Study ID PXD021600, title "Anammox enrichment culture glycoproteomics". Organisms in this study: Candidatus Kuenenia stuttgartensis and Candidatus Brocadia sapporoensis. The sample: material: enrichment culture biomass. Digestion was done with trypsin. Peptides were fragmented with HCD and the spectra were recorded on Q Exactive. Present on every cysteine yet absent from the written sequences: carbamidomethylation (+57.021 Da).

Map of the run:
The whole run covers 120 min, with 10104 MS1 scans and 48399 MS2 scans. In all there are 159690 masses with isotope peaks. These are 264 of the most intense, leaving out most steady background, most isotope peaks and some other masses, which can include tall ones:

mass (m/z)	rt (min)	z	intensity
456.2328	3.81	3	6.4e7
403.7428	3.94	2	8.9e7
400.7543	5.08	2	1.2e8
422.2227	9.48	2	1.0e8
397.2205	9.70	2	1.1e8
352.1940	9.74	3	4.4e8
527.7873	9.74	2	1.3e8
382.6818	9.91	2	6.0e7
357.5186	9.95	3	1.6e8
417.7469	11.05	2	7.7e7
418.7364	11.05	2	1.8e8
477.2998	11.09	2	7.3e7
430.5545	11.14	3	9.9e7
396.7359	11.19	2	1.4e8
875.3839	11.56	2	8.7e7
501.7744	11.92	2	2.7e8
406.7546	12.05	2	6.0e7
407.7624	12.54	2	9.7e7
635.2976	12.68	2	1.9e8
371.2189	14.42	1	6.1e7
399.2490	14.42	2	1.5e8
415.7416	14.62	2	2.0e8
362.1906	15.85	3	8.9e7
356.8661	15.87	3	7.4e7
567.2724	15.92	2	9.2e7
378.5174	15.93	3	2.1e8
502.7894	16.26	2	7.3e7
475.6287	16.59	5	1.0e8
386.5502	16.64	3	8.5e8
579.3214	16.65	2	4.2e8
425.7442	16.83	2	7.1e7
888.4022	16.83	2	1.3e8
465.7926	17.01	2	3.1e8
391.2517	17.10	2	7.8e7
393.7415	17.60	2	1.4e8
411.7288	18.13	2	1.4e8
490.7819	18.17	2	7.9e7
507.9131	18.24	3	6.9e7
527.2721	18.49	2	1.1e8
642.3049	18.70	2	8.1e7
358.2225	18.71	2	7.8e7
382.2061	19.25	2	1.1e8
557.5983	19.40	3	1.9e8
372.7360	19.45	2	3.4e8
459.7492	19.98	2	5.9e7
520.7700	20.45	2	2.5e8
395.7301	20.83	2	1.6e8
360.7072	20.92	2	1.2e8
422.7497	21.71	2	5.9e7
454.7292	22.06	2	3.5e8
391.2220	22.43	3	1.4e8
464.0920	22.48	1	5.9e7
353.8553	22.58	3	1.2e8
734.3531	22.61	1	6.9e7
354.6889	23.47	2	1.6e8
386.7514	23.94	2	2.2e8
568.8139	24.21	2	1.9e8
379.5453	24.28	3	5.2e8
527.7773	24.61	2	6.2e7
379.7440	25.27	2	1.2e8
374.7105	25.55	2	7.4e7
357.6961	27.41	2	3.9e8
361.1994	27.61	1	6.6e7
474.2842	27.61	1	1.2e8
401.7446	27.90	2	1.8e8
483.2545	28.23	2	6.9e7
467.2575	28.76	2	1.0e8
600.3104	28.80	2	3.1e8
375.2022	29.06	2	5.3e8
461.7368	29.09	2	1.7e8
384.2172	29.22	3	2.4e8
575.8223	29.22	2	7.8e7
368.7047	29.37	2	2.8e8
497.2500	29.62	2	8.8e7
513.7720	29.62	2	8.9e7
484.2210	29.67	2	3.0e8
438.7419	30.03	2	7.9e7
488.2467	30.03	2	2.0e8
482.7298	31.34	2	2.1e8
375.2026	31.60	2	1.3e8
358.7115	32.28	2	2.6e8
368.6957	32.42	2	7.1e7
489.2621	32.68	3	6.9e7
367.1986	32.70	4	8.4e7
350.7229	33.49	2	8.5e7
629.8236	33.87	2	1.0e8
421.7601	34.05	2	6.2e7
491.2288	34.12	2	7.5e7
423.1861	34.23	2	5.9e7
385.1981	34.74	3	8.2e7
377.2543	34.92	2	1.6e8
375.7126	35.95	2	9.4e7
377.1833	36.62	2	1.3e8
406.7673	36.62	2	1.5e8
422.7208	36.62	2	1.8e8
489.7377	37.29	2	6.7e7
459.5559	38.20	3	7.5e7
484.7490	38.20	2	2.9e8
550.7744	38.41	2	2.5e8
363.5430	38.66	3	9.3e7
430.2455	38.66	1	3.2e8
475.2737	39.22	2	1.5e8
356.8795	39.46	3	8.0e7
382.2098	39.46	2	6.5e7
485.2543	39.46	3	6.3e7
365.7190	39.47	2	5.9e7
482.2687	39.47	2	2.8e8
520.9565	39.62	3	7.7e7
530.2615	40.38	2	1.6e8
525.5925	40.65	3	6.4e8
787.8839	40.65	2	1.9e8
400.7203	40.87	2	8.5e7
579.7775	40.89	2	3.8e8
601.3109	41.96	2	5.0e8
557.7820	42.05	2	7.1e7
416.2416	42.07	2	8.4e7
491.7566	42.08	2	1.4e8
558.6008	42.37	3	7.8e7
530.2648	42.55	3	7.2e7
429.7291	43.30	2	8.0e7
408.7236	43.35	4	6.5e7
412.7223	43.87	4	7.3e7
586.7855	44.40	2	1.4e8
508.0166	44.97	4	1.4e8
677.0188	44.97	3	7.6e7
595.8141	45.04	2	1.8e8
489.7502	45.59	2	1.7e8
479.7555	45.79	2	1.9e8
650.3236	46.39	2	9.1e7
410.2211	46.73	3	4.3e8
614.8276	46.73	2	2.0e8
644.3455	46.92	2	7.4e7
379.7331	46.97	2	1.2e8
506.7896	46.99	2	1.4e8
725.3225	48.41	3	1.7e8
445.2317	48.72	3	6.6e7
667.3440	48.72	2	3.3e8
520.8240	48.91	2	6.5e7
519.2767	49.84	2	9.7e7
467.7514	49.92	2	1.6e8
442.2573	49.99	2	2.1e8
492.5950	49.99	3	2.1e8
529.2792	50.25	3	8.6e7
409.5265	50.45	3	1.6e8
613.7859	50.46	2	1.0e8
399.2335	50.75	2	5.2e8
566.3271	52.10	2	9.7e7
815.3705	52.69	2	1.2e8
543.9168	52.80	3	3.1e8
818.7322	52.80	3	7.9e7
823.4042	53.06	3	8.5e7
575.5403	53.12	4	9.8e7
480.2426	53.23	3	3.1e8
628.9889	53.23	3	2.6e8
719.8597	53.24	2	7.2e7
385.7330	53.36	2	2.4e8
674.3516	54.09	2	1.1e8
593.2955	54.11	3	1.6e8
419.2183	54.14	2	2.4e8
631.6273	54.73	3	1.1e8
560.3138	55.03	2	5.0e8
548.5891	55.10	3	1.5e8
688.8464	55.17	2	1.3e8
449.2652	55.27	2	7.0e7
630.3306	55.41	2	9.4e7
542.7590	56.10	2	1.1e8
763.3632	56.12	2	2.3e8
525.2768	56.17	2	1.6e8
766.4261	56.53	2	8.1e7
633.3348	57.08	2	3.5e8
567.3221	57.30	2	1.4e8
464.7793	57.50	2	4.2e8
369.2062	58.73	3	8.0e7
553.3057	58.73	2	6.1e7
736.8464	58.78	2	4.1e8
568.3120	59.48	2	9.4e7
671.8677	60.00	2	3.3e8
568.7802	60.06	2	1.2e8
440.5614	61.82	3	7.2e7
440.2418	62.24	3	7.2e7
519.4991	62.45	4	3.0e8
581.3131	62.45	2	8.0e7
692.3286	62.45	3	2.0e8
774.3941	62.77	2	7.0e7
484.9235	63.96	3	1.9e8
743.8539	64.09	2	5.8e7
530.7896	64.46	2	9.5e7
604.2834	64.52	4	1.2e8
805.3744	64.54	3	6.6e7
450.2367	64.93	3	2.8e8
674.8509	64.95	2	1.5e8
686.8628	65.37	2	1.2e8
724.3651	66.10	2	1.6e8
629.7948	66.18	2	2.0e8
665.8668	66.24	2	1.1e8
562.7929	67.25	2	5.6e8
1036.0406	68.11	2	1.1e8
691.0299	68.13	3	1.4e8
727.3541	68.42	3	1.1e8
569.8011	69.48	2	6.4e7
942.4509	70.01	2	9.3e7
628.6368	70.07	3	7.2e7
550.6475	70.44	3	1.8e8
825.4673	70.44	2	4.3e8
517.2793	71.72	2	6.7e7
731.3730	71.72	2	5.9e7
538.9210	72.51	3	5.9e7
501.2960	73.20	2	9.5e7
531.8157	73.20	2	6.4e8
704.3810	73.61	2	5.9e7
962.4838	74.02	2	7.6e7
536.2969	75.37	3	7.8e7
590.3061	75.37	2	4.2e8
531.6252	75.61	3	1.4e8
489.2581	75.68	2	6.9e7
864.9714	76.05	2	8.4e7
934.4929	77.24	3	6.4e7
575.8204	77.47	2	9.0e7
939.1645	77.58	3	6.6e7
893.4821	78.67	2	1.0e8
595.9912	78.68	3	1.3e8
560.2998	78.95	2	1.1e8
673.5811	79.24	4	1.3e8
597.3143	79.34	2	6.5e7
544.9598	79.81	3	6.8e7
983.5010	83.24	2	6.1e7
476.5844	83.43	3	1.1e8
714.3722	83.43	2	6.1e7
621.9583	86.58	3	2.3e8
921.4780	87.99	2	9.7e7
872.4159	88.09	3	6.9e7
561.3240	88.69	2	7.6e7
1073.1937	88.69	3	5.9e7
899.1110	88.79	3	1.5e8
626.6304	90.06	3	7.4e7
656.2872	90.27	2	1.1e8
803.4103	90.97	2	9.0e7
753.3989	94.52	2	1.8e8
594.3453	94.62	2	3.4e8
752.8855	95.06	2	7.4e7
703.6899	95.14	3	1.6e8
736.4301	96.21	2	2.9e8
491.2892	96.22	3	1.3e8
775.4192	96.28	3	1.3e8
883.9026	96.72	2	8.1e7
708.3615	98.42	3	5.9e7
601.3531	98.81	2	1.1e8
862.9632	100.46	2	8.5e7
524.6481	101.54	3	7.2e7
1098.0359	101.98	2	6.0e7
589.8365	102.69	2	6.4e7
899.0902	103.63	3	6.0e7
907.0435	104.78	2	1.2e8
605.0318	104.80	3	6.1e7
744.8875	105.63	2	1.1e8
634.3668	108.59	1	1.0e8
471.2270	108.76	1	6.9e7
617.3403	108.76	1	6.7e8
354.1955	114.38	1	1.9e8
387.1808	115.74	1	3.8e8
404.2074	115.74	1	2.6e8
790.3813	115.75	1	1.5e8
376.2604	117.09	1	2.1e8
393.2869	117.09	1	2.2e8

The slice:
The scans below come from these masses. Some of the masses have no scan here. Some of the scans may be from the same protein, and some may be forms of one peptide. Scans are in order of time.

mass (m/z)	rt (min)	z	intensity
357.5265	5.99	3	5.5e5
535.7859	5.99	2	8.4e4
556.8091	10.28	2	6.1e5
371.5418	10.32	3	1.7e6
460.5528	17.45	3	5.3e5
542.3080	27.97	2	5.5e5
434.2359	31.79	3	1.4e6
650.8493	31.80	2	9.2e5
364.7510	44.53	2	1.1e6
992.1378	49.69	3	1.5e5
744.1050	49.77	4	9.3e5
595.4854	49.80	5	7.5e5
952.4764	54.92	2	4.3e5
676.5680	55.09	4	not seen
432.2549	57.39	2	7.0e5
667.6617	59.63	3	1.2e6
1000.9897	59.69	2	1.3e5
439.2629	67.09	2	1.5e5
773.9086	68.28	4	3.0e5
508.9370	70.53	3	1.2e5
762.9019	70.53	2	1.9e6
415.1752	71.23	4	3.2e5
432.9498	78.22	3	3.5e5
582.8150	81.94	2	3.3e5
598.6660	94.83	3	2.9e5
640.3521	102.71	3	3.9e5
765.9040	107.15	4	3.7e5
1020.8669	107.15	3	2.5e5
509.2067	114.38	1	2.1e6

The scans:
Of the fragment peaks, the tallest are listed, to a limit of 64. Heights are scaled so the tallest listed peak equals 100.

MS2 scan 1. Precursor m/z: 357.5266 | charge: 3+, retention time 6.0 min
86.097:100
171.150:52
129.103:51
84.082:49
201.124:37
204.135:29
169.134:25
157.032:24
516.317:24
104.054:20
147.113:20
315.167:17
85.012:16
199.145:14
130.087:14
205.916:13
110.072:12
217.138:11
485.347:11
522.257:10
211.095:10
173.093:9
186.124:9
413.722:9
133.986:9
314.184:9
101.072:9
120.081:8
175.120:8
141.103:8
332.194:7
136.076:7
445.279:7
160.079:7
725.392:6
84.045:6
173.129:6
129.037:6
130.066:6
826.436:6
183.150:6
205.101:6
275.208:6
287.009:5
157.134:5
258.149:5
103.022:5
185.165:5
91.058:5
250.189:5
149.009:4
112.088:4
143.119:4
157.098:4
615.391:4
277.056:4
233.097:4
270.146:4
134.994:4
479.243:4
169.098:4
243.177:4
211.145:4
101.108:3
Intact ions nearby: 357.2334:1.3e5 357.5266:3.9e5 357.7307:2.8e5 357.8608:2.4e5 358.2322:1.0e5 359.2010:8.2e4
Top hit: IMTMRPHGK
Probability correct: 0.99
Other possibilities: none found
Source protein: Lysine--tRNA ligase (lysS, Q1Q3B8, Kuenenia stuttgartiensis)
Peak annotations:
mz,ion
84.082,K-NH3 immonium
86.097,L/I immonium
101.108,K immonium
104.054,M immonium
110.072,H immonium
112.088,R-NH3 immonium
129.103,y1-H2O
130.087,y1-NH3
147.113,y1
186.124,y2-H2O
204.135,y2
217.138,a2
413.722,y7(2+)
479.243,y8(2+)
725.392,y6
826.436,y7

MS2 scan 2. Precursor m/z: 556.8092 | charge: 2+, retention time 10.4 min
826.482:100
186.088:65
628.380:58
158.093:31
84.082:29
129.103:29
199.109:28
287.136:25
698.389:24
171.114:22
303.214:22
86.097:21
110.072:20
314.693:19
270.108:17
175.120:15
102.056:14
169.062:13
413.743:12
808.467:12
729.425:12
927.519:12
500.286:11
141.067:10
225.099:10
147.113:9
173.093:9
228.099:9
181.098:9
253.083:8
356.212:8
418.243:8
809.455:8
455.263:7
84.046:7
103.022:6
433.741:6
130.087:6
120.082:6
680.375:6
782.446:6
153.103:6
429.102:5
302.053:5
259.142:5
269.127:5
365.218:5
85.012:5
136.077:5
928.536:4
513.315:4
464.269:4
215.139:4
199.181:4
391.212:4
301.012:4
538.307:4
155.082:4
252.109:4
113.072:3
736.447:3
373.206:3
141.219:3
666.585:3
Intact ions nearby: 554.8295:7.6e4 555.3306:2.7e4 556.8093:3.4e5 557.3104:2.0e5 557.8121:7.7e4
Top hit: NATPTPIDRK
Probability correct: 0.99
Other possibilities: none found
Source protein: Uncharacterized protein (KSMBR1_3544, A0A2C9CMJ5, Kuenenia stuttgartiensis)
Peak annotations:
mz,ion
84.082,K-NH3 immonium
86.097,L/I immonium
129.103,y1-H2O
130.087,y1-NH3
147.113,y1
155.082,internal AT-H2O
158.093,a2
169.062,b2-NH3
171.114,internal TP-CO
173.093,internal AT
181.098,internal TP-H2O
186.088,b2
199.109,internal TP
259.142,a3
269.127,b3-H2O
270.108,b3-NH3
287.136,b3
303.214,y2
314.693,y5(2+)
356.212,y6-H2O(2+)
365.218,y6(2+)
413.743,y7(2+)
418.243,y3
455.263,y8-H2O(2+)
464.269,y8(2+)
513.315,y4-H2O
628.380,y5
680.375,internal PTPIDR
729.425,y6
808.467,y7-H2O
809.455,y7-NH3
826.482,y7
927.519,y8

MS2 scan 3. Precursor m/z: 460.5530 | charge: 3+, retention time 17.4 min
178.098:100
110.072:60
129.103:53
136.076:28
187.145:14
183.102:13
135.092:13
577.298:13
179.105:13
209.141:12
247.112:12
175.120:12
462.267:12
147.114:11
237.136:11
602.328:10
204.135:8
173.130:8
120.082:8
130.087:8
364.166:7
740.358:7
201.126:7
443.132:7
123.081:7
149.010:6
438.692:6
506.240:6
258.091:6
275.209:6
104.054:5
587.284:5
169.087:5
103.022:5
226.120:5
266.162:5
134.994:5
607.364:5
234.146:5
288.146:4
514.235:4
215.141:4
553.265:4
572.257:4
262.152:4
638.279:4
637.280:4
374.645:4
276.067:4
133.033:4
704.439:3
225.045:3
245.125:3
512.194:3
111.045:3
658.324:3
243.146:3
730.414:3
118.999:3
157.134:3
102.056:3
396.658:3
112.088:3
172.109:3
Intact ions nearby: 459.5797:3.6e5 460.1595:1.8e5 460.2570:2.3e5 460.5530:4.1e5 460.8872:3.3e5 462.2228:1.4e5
Top hit: HVCDKYDSISR
Probability correct: 0.99
Other possibilities: none found
Source protein: PhoU domain-containing protein (KsCSTR_22780, Q1Q3G0, Kuenenia stuttgartiensis)
Peak annotations:
mz,ion
110.072,H immonium
112.088,R-NH3 immonium
136.076,Y immonium
175.120,y1
209.141,a2
237.136,b2
245.125,y2-NH3
262.152,y2
462.267,y4
512.194,b4
572.257,y9(2+)
577.298,y5
740.358,y6

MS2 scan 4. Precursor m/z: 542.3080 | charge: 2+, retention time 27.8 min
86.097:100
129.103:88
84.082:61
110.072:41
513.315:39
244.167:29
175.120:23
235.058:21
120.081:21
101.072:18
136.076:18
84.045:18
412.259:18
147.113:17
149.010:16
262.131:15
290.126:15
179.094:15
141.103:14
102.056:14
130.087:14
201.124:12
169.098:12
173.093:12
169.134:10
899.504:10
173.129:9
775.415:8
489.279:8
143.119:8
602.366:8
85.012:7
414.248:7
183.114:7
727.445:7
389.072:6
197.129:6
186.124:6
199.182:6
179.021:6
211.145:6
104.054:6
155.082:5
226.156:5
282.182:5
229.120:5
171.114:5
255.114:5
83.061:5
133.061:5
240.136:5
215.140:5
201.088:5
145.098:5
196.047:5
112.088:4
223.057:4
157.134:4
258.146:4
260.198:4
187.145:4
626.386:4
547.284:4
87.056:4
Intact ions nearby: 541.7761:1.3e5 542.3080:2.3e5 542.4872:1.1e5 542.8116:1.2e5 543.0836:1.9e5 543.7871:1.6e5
Top hit: LDQTITPAPK
Probability correct: 0.99
Other possibilities: none found
Source protein: RCC1-like domain-containing protein (KsCSTR_43190, Q1PX59, Kuenenia stuttgartiensis)
Peak annotations:
mz,ion
84.045,Q-NH3 immonium
84.082,K-NH3 immonium
86.097,L/I immonium
101.072,Q immonium
129.103,y1-H2O
130.087,y1-NH3
147.113,y1
201.124,a2
226.156,y2-H2O
229.120,b2
244.167,y2
412.259,y4
626.386,y6
727.445,y7

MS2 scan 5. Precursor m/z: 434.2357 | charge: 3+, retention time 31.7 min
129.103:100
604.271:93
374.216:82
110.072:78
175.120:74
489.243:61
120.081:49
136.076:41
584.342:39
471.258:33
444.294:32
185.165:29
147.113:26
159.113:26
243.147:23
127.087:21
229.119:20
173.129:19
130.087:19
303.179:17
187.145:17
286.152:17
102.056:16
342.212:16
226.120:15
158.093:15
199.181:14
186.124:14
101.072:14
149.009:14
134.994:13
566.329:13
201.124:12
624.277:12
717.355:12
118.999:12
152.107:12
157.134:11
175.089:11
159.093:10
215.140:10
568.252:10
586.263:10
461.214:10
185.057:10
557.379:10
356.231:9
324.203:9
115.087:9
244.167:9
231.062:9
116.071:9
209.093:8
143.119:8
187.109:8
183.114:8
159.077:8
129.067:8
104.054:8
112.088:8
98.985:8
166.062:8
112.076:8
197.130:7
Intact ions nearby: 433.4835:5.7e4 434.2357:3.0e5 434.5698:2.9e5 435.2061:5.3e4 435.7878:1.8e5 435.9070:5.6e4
Top hit: NKVELLDDAQR
Probability correct: 0.99
Other possibilities: none found
Source protein: PhoU domain-containing protein (KsCSTR_22780, Q1Q3G0, Kuenenia stuttgartiensis)
Peak annotations:
mz,ion
101.072,Q immonium
102.056,E immonium
112.088,R-NH3 immonium
158.093,y1-NH3
175.120,y1
226.120,b2-NH3
243.147,b2
286.152,y2-NH3
303.179,y2
324.203,b3-H2O
342.212,b3
374.216,y3
471.258,b4
489.243,y4
566.329,b5-H2O
584.342,b5
586.263,y5-H2O
604.271,y5
717.355,y6

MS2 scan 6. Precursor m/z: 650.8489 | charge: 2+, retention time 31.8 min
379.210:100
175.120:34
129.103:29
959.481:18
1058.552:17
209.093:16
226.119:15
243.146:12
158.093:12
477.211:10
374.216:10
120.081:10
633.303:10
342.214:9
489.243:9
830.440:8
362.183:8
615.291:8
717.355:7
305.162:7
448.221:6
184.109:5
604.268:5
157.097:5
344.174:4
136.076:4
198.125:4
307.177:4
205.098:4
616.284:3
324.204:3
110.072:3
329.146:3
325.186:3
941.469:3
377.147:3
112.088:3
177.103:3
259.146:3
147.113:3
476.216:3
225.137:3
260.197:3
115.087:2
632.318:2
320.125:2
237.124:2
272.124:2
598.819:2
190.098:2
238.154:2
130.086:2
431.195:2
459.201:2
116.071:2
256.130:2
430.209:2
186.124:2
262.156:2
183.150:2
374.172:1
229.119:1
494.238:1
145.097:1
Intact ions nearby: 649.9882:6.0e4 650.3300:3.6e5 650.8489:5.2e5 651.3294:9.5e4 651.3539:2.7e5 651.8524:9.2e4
Same neutral mass as scan 5, in a different charge state and at about the same time. Shared peaks include that scan's b2, b3, y1, y3, y4, y5 and y6.
Top hit: NKVELLDDAQR
Probability correct: 0.99
Other possibilities: none found
Source protein: PhoU domain-containing protein (KsCSTR_22780, Q1Q3G0, Kuenenia stuttgartiensis)
Peak annotations:
mz,ion
112.088,R-NH3 immonium
158.093,y1-NH3
175.120,y1
225.137,b2-H2O
226.119,b2-NH3
243.146,b2
324.204,b3-H2O
325.186,b3-NH3
342.214,b3
374.216,y3
489.243,y4
604.268,y5
717.355,y6
830.440,y7
941.469,y8-H2O
959.481,y8
1058.552,y9

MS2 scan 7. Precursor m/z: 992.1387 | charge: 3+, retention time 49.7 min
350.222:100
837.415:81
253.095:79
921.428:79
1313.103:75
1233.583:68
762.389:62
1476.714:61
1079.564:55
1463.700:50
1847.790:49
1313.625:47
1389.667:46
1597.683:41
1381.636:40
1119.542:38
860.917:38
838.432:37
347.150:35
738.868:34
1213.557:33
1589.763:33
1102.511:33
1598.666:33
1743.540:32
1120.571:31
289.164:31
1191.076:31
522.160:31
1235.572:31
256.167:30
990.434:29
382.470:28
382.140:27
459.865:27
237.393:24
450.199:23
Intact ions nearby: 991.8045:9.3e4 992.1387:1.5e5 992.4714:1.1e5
Top hit: LVHDEENETVSMLSGVNKNDESEKNR as its M+1 isotope
Probability correct: 0.85
Other possibilities: none found
Source protein: PhoU domain-containing protein (KsCSTR_22780, Q1Q3G0, Kuenenia stuttgartiensis)
Peak annotations:
mz,ion
289.164,y2
350.222,b3
382.140,internal HDE
738.868,y13(2+)
762.389,y6
860.917,y15(2+)
1102.511,y9-NH3
1119.542,y9
1233.583,y10
1235.572,b11-H2O
1389.667,y12
1476.714,y13
1589.763,y14

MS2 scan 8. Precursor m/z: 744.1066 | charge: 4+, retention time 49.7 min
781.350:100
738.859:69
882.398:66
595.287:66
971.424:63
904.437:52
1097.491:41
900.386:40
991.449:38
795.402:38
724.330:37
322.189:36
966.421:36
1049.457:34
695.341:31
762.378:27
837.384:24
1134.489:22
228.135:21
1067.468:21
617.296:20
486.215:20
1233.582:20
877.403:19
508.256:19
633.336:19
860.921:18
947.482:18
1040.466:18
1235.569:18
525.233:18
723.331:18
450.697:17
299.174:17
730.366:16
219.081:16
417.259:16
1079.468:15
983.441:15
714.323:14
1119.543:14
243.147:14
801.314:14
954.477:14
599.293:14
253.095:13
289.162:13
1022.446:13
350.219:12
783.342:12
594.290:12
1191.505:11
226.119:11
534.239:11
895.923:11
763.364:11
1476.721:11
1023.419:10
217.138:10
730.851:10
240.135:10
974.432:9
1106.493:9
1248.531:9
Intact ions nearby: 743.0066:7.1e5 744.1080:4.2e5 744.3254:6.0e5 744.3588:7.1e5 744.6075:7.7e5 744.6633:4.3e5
Top hit: LVHDEENETVSMLSGVNKNDESEKNR
Probability correct: 0.99
Other possibilities: none found
Source protein: PhoU domain-containing protein (KsCSTR_22780, Q1Q3G0, Kuenenia stuttgartiensis)
Peak annotations:
mz,ion
219.081,internal SM
243.147,internal NK
253.095,internal HD
289.162,y2
350.219,b3
417.259,y3
525.233,b9-H2O(2+)
534.239,b9(2+)
594.290,b5
617.296,y10(2+)
633.336,y5
695.341,y12(2+)
723.331,b6
738.859,y13(2+)
762.378,y6
795.402,y14(2+)
837.384,b7
860.921,y15(2+)
877.403,y7
895.923,y16-NH3(2+)
904.437,y16(2+)
966.421,b8
974.432,y8-NH3
991.449,y8
1049.457,b9-H2O
1067.468,b9
1119.543,y9
1233.582,y10
1235.569,b11-H2O
1476.721,y13

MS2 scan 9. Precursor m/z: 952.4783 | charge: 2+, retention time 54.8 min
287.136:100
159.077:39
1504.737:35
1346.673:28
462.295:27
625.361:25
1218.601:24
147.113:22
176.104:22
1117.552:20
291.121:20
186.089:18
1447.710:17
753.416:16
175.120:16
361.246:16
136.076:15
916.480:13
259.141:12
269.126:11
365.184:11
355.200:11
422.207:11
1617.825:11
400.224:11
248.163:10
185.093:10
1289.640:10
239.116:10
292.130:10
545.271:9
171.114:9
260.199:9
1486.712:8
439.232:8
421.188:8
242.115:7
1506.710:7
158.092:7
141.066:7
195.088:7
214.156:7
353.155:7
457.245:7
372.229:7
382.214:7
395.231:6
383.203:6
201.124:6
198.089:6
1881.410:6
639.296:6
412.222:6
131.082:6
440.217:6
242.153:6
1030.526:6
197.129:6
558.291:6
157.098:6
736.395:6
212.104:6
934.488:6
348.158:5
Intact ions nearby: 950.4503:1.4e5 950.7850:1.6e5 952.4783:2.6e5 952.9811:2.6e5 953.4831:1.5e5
Top hit: TGQLGTGATSNYQYTTLK
Probability correct: 0.99
Other possibilities: none found
Source protein: RCC1-like domain-containing protein (KsCSTR_43190, Q1PX59, Kuenenia stuttgartiensis)
Peak annotations:
mz,ion
131.082,a2
136.076,Y immonium
141.066,b2-H2O
147.113,y1
158.092,internal GQ-CO
159.077,b2
171.114,internal LG
186.089,internal GQ
214.156,internal QL-CO
242.153,internal QL
259.141,a3
260.199,y2
269.126,b3-H2O
287.136,b3
292.130,internal YQ
361.246,y3
372.229,a4
382.214,b4-H2O
400.224,b4
439.232,b5-H2O
440.217,b5-NH3
457.245,b5
462.295,y4
558.291,b6
625.361,y5
736.395,y6-NH3
753.416,y6
916.480,y7
1030.526,y8
1117.552,y9
1218.601,y10
1289.640,y11
1346.673,y12
1447.710,y13
1486.712,y14-H2O
1504.737,y14
1617.825,y15

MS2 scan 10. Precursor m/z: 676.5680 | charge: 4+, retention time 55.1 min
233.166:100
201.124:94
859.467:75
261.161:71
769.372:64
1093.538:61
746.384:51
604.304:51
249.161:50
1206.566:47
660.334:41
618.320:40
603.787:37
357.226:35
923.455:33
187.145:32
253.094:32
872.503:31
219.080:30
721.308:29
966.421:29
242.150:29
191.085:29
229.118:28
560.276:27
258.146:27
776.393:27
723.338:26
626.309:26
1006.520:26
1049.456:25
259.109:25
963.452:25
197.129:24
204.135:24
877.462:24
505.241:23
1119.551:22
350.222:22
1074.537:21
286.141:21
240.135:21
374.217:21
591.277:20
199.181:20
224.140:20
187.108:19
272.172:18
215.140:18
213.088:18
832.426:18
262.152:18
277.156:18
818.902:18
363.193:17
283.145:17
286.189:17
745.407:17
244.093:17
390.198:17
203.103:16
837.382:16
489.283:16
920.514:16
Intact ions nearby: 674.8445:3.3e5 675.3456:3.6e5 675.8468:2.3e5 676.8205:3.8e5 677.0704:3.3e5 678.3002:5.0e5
Against scan 8, this peptide measures about 270.15 Da lighter. The peaks in common include scan 8's b3, b6, b7 and b8. Moved by the same mass, divided by the ion's charge: scan 8's y8 to 721.308 (y6 here), y12(2+) to 560.276 (y10(2+) here), y13 to 1206.566 (y11 here), y13(2+) to 603.787 (y11(2+) here), y14(2+) to 660.334 (y12(2+) here).
Top hit: LVHDEENETVSMLSGVNKNDESEK
Probability correct: 0.99
Other possibilities: none found
Source protein: PhoU domain-containing protein (KsCSTR_22780, Q1Q3G0, Kuenenia stuttgartiensis)
Peak annotations:
mz,ion
258.146,y2-H2O
350.222,b3
363.193,y3
560.276,y10(2+)
603.787,y11(2+)
660.334,y12(2+)
721.308,y6
723.338,b6
769.372,y14(2+)
818.902,y15(2+)
837.382,b7
963.452,y8
966.421,b8
1049.456,b9-H2O
1119.551,y10
1206.566,y11

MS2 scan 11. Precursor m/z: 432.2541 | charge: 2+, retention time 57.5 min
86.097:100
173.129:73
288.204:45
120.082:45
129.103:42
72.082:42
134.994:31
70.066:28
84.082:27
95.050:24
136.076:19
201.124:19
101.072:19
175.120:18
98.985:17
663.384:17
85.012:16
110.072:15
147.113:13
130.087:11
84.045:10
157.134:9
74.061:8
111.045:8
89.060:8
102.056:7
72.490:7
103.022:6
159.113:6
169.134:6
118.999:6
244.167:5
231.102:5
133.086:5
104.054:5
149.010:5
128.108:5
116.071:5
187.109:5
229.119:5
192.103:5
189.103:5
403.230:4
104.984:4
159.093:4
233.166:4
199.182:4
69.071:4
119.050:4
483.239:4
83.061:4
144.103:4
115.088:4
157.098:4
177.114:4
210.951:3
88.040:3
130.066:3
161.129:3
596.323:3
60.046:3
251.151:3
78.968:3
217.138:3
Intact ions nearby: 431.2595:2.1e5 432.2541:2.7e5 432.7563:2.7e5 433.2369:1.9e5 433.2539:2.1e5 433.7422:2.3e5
Top hit: TVFLDIR
Probability correct: 0.95
Other possibilities: none found
Source protein: Lysine--tRNA ligase (lysS, Q1Q3B8, Kuenenia stuttgartiensis)
Peak annotations:
mz,ion
72.082,V immonium
74.061,a1
86.097,L/I immonium
88.040,D immonium
120.082,F immonium
173.129,a2
175.120,y1
201.124,b2
229.119,internal LD
288.204,y2
403.230,y3
663.384,y5

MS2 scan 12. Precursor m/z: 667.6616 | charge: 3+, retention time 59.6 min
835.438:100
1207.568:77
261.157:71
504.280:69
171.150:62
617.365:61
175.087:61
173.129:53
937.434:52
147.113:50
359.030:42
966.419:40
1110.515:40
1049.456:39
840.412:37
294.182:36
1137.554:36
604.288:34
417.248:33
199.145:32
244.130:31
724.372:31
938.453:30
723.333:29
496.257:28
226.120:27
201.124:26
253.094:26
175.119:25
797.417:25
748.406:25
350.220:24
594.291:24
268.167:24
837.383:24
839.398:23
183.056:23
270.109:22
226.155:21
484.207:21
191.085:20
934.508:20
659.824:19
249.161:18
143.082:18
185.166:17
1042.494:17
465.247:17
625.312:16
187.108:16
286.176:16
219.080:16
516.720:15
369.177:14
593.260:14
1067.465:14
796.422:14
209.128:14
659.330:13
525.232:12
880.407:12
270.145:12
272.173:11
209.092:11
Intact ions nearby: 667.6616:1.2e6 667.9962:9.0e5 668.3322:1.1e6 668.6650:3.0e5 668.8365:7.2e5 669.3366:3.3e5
Against scan 10, this peptide measures about 702.28 Da lighter. Recurring here: scan 10's b3, b6, b7 and b8. Shifted by that mass: that scan's y11 to 504.280 (y5 here).
Top hit: LVHDEENETVSMLSGVNK
Probability correct: 0.99
Other possibilities: none found
Source protein: PhoU domain-containing protein (KsCSTR_22780, Q1Q3G0, Kuenenia stuttgartiensis)
Peak annotations:
mz,ion
147.113,y1
185.166,a2
209.128,y4(2+)
244.130,y2-NH3
261.157,y2
350.220,b3
417.248,y4
465.247,b4
504.280,y5
525.232,b9-H2O(2+)
594.291,b5
617.365,y6
723.333,b6
748.406,y7
835.438,y8
837.383,b7
934.508,y9
966.419,b8
1049.456,b9-H2O
1067.465,b9

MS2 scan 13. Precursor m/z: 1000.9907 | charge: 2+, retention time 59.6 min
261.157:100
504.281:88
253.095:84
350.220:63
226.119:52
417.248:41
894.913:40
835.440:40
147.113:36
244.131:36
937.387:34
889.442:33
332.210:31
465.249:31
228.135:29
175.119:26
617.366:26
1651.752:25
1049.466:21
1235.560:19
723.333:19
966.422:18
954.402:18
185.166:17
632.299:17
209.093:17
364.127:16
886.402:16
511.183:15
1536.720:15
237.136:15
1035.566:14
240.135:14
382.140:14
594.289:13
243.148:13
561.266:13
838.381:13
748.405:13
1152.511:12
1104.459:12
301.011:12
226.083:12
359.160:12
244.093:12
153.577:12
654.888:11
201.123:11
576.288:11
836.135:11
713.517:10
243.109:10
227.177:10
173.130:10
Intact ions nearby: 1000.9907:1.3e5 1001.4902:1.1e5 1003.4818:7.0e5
The same neutral mass as scan 12, at another charge and at about the same time. Recurring here: scan 12's b8, y1, y2, y4, y5, y6, y7 and y8.
Top hit: LVHDEENETVSMLSGVNK
Probability correct: 0.99
Other possibilities: none found
Source protein: PhoU domain-containing protein (KsCSTR_22780, Q1Q3G0, Kuenenia stuttgartiensis)
Peak annotations:
mz,ion
147.113,y1
173.130,internal TV-CO
185.166,a2
201.123,internal TV
226.083,internal EN-H2O
237.136,internal VH
243.148,y2-H2O
244.093,internal EN
244.131,y2-NH3
253.095,internal HD
261.157,y2
332.210,b3-H2O
350.220,b3
364.127,internal HDE-H2O
382.140,internal HDE
417.248,y4
465.249,b4
504.281,y5
511.183,internal HDEE
576.288,b5-H2O
594.289,b5
617.366,y6
723.333,b6
748.405,y7
835.440,y8
886.402,y16-NH3(2+)
894.913,y16(2+)
966.422,b8
1035.566,y10
1049.466,b9-H2O
1235.560,b11-H2O
1536.720,y14
1651.752,y15

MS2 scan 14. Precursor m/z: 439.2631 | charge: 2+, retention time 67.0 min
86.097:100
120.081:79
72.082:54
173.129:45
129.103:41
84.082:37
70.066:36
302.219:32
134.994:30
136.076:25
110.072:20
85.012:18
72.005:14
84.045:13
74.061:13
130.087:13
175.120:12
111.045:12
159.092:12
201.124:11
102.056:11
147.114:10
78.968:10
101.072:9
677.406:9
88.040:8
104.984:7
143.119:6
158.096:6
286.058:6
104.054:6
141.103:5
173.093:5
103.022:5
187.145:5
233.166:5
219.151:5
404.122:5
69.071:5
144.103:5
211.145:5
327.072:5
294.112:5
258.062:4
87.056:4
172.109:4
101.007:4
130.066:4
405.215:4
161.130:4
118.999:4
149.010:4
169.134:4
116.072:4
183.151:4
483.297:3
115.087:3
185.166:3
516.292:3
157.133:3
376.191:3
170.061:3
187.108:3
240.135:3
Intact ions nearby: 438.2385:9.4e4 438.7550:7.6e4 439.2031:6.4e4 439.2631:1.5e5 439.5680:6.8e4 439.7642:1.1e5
Top hit: unknown

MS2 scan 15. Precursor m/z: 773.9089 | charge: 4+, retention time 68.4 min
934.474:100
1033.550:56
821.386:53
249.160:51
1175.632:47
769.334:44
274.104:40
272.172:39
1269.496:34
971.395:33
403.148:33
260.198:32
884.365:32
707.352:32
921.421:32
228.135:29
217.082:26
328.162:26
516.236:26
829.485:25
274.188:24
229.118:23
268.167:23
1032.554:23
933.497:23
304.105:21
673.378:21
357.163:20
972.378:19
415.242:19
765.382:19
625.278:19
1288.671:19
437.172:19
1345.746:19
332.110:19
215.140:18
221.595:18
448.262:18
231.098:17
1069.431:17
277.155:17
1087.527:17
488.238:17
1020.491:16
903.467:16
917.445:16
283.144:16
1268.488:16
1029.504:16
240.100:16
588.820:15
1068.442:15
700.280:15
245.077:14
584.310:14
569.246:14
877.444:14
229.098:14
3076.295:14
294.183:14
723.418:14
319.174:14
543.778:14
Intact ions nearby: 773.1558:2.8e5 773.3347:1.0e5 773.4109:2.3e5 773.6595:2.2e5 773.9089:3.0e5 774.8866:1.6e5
Top hit: SDAYKPMQVQGLNNVVAVSGGNHHNLVLK as its M+3 isotope
Probability correct: 0.65
Other possibilities: SDAYKPMQVQGLN[+0.9840]NVVAVSGGNHHNLVLK as its M+2 isotope (0.10); SDAYKPMQVQGLNN[+0.9840]VVAVSGGNHHNLVLK as its M+2 isotope (0.10)
Deamidation and a 13C precursor both add about 1 Da.
Source protein: RCC1-like domain-containing protein (KsCSTR_43190, Q1PX59, Kuenenia stuttgartiensis)
Peak annotations for the leading candidate:
mz,ion
260.198,y2
274.104,b3
437.172,b4
673.378,y13(2+)
921.421,b8
1020.491,b9
1175.632,y11
1345.746,y13

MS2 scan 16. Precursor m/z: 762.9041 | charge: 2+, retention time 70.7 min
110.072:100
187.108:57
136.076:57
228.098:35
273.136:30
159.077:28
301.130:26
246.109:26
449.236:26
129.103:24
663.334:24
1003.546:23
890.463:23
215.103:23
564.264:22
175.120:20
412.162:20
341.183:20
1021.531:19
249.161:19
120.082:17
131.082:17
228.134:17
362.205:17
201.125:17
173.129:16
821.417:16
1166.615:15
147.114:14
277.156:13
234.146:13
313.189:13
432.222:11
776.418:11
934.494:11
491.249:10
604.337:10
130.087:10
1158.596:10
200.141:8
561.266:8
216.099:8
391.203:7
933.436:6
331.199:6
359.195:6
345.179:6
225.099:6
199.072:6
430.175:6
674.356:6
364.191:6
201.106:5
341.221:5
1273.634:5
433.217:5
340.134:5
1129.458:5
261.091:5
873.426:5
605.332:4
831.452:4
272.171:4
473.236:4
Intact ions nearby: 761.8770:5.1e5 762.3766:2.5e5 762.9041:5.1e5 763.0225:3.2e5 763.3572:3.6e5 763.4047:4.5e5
Top hit: SASLYLNIVDSQSK
Probability correct: 0.99
Other possibilities: none found
Source protein: PhoU domain-containing protein (KsCSTR_22780, Q1Q3G0, Kuenenia stuttgartiensis)
Peak annotations:
mz,ion
129.103,y1-H2O
130.087,y1-NH3
131.082,a2
136.076,Y immonium
147.114,y1
159.077,b2
228.098,b3-H2O
234.146,y2
246.109,b3
331.199,a4
341.183,b4-H2O
341.221,internal LNI
345.179,y3-NH3
359.195,b4
362.205,y3
364.191,internal SLY
449.236,y4
564.264,y5
663.334,y6
776.418,y7
890.463,y8
1003.546,y9
1166.615,y10

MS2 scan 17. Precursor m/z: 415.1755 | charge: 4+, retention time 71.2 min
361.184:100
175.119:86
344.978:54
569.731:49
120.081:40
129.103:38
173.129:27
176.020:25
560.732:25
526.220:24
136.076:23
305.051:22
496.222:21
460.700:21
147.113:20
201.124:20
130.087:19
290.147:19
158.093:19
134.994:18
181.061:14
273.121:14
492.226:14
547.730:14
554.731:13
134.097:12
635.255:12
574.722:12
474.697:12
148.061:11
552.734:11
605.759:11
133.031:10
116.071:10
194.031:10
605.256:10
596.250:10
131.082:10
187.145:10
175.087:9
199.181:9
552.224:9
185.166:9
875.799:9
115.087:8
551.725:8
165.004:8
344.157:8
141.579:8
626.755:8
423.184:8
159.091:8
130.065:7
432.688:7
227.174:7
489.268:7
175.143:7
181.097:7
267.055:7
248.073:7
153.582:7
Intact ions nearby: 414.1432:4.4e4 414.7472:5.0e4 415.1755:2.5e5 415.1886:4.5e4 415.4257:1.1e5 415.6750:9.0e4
Top hit: no reliable match

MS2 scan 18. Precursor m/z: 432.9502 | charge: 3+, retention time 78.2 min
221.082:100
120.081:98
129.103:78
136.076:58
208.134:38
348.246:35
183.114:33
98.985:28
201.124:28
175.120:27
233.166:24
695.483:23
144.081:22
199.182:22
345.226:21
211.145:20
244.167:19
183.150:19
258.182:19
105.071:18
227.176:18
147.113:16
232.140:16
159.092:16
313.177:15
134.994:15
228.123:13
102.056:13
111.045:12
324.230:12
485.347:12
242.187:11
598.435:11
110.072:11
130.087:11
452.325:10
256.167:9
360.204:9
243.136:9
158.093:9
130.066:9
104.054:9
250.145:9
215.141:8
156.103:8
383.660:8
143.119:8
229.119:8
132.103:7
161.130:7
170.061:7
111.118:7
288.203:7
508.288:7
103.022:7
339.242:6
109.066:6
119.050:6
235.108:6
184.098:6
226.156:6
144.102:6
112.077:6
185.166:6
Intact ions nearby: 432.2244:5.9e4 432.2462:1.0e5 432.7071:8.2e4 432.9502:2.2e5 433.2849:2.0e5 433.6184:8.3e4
Top hit: EVILFPLLKPK
Probability correct: 0.99
Other possibilities: none found
Source protein: Lysine--tRNA ligase (lysS, Q1Q3B8, Kuenenia stuttgartiensis)
Peak annotations:
mz,ion
102.056,a1
120.081,F immonium
129.103,y1-H2O
130.087,y1-NH3
147.113,y1
201.124,a2
226.156,y2-H2O
229.119,b2
244.167,y2
324.230,internal PLL
339.242,internal LKP
348.246,y6(2+)
452.325,internal PLLK
485.347,y4
598.435,y5
695.483,y6

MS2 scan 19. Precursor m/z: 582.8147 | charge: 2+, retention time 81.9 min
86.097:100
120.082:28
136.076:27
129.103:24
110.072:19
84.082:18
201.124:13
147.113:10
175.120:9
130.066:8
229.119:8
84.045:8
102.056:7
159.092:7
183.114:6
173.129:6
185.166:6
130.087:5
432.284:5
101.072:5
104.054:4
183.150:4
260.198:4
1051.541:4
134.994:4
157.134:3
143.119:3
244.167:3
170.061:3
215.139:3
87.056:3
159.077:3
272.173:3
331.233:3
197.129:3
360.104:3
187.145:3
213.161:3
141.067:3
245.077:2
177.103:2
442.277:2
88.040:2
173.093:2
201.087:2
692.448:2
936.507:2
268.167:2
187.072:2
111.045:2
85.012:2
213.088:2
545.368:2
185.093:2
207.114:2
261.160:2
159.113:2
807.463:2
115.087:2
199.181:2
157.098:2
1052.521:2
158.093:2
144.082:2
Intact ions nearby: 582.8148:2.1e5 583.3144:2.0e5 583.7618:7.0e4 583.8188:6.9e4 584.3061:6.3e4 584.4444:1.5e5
Top hit: IDEDFLTALK
Probability correct: 0.99
Other possibilities: none found
Source protein: Lysine--tRNA ligase (lysS, Q1Q3B8, Kuenenia stuttgartiensis)
Peak annotations:
mz,ion
84.045,E-H2O immonium
84.082,K-NH3 immonium
86.097,L/I immonium
88.040,D immonium
102.056,E immonium
120.082,F immonium
129.103,y1-H2O
130.087,y1-NH3
147.113,y1
173.093,internal TA
187.145,internal LT-CO
197.129,internal LT-H2O
201.124,a2
215.139,internal LT
229.119,b2
245.077,internal DE
260.198,y2
261.160,internal FL
331.233,y3
360.104,internal DED
432.284,y4
545.368,y5
807.463,y7
936.507,y8
1051.541,y9

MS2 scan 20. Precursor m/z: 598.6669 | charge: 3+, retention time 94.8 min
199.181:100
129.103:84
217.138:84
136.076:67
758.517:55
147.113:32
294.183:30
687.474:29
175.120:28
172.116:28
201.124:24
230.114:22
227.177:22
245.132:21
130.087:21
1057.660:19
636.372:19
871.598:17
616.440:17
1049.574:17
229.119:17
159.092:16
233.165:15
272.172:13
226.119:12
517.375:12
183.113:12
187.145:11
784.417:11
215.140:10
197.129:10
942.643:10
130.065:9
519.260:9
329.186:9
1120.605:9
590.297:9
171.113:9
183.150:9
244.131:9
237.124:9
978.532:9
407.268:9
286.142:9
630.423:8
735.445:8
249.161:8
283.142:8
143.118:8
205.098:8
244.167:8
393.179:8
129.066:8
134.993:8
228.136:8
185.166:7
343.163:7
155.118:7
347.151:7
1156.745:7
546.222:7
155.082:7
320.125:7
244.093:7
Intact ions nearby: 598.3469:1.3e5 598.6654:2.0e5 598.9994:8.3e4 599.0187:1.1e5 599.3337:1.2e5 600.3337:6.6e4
Top hit: LLFGDKAANEVTQLFK
Probability correct: 0.99
Other possibilities: none found
Source protein: PhoU domain-containing protein (KsCSTR_22780, Q1Q3G0, Kuenenia stuttgartiensis)
Peak annotations:
mz,ion
129.103,y1-H2O
130.087,y1-NH3
147.113,y1
199.181,a2
227.177,b2
294.183,y2
320.125,internal FGD
329.186,b6-NH3(2+)
343.163,internal NEV
407.268,y3
636.372,y5
735.445,y6
784.417,y14(2+)
978.532,y8
1049.574,y9
1120.605,y10

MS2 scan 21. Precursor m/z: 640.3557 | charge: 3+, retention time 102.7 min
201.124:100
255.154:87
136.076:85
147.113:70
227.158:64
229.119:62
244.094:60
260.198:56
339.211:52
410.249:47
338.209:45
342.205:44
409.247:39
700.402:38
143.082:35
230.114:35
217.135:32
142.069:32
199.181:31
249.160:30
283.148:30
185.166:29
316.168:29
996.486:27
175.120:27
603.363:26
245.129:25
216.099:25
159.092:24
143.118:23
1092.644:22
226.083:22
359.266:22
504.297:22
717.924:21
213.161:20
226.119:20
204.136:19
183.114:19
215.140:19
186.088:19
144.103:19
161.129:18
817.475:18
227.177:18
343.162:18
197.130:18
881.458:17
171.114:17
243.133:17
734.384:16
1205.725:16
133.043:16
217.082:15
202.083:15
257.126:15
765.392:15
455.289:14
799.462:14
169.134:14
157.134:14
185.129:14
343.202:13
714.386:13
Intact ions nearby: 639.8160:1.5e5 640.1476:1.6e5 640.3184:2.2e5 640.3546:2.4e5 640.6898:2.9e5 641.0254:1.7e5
Top hit: AANEVTQLFKETLDVLK
Probability correct: 0.99
Other possibilities: none found
Source protein: PhoU domain-containing protein (KsCSTR_22780, Q1Q3G0, Kuenenia stuttgartiensis)
Peak annotations:
mz,ion
143.082,b2
147.113,y1
257.126,b3
260.198,y2
359.266,y3
603.363,y10(2+)
714.386,b13-H2O(2+)
717.924,y12(2+)
799.462,y7-H2O
817.475,y7
1092.644,y9
1205.725,y10

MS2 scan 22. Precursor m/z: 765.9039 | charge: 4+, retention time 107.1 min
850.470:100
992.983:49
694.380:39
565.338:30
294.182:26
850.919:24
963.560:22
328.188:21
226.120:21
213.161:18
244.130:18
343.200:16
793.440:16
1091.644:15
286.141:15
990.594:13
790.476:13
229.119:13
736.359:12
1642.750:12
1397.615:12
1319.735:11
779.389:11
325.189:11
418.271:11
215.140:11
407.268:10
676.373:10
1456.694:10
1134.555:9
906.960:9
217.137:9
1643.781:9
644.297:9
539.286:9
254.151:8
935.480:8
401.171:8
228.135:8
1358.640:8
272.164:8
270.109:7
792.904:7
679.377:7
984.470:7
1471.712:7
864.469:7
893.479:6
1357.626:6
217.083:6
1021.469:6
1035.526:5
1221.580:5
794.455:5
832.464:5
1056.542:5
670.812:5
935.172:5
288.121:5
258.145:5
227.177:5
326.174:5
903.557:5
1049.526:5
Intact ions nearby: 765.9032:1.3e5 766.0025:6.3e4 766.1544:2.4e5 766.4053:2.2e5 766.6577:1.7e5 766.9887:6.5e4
Top hit: DKVGEDTFEISHLLDLGDILGVEGTLFK
Probability correct: 0.99
Other possibilities: none found
Source protein: Lysine--tRNA ligase (lysS, Q1Q3B8, Kuenenia stuttgartiensis)
Peak annotations:
mz,ion
215.140,internal TL
217.083,internal DT
226.120,b2-H2O
227.177,internal LL
229.119,internal LD
244.130,b2
254.151,internal GTL-H2O
270.109,internal EGT-H2O
272.164,internal GTL
286.141,internal VGE
288.121,internal EGT
294.182,y2
325.189,b3-H2O
326.174,b3-NH3
343.200,b3
401.171,internal VGED
407.268,y3
565.338,y5
644.297,b6
670.812,b12-H2O(2+)
676.373,y6-H2O
694.380,y6
736.359,b13(2+)
792.904,b14(2+)
793.440,y7
832.464,y8-H2O
850.470,y8
906.960,b16(2+)
935.480,b17(2+)
963.560,y9
984.470,b18-NH3(2+)
992.983,b18(2+)
1049.526,b19(2+)
1221.580,b11
1358.640,b12
1471.712,b13

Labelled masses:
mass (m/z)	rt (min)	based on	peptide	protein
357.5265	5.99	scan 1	IMTMRPHGK	lysS
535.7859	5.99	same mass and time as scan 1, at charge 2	IMTMRPHGK	lysS
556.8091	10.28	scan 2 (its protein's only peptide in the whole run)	NATPTPIDRK	Uncharacterized protein (A0A2C9CMJ5) (rests on one peptide)
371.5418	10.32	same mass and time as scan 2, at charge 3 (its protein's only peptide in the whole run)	NATPTPIDRK	Uncharacterized protein (A0A2C9CMJ5) (rests on one peptide)
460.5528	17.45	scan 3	HVCDKYDSISR	PhoU domain-containing protein (Q1Q3G0)
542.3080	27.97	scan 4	LDQTITPAPK	RCC1-like domain-containing protein (Q1PX59)
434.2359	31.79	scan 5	NKVELLDDAQR	PhoU domain-containing protein (Q1Q3G0)
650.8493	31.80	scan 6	NKVELLDDAQR	PhoU domain-containing protein (Q1Q3G0)
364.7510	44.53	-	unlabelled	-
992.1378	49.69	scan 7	LVHDEENETVSMLSGVNKNDESEKNR as its M+1 isotope	PhoU domain-containing protein (Q1Q3G0)
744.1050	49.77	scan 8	LVHDEENETVSMLSGVNKNDESEKNR	PhoU domain-containing protein (Q1Q3G0)
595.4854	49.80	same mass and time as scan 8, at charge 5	LVHDEENETVSMLSGVNKNDESEKNR	PhoU domain-containing protein (Q1Q3G0)
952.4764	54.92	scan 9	TGQLGTGATSNYQYTTLK	RCC1-like domain-containing protein (Q1PX59)
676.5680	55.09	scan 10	LVHDEENETVSMLSGVNKNDESEK	PhoU domain-containing protein (Q1Q3G0)
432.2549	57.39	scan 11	TVFLDIR	lysS
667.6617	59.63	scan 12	LVHDEENETVSMLSGVNK	PhoU domain-containing protein (Q1Q3G0)
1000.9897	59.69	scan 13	LVHDEENETVSMLSGVNK	PhoU domain-containing protein (Q1Q3G0)
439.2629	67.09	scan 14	unlabelled	-
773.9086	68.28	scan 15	SDAYKPMQVQGLNNVVAVSGGNHHNLVLK as its M+3 isotope (uncertain)	RCC1-like domain-containing protein (Q1PX59)
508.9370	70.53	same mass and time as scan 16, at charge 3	SASLYLNIVDSQSK	PhoU domain-containing protein (Q1Q3G0)
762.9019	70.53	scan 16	SASLYLNIVDSQSK	PhoU domain-containing protein (Q1Q3G0)
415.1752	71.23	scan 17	unlabelled	-
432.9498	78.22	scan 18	EVILFPLLKPK	lysS
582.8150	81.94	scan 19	IDEDFLTALK	lysS
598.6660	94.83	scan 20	LLFGDKAANEVTQLFK	PhoU domain-containing protein (Q1Q3G0)
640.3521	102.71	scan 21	AANEVTQLFKETLDVLK	PhoU domain-containing protein (Q1Q3G0)
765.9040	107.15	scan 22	DKVGEDTFEISHLLDLGDILGVEGTLFK	lysS
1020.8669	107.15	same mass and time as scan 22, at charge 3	DKVGEDTFEISHLLDLGDILGVEGTLFK	lysS
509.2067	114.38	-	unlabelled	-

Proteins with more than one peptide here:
- Scans 1, 11, 18, 19 and 22: 5 peptides of Lysine--tRNA ligase (lysS, Q1Q3B8, Kuenenia stuttgartiensis). These scans cover residues 55-70, 83-110, 429-438 and 466-476 of its 477 residues.
- Scans 3, 5, 6, 7, 8, 10, 12, 13, 16, 20 and 21: 8 peptides of PhoU domain-containing protein (KsCSTR_22780, Q1Q3G0, Kuenenia stuttgartiensis). These scans cover residues 36-46, 50-75, 108-130, 146-156 and 178-191 of its 206 residues.
- Scans 4, 9 and 15: 3 peptides of RCC1-like domain-containing protein (KsCSTR_43190, Q1PX59, Kuenenia stuttgartiensis). These scans cover residues 174-202, 315-332 and 387-396 of its 411 residues.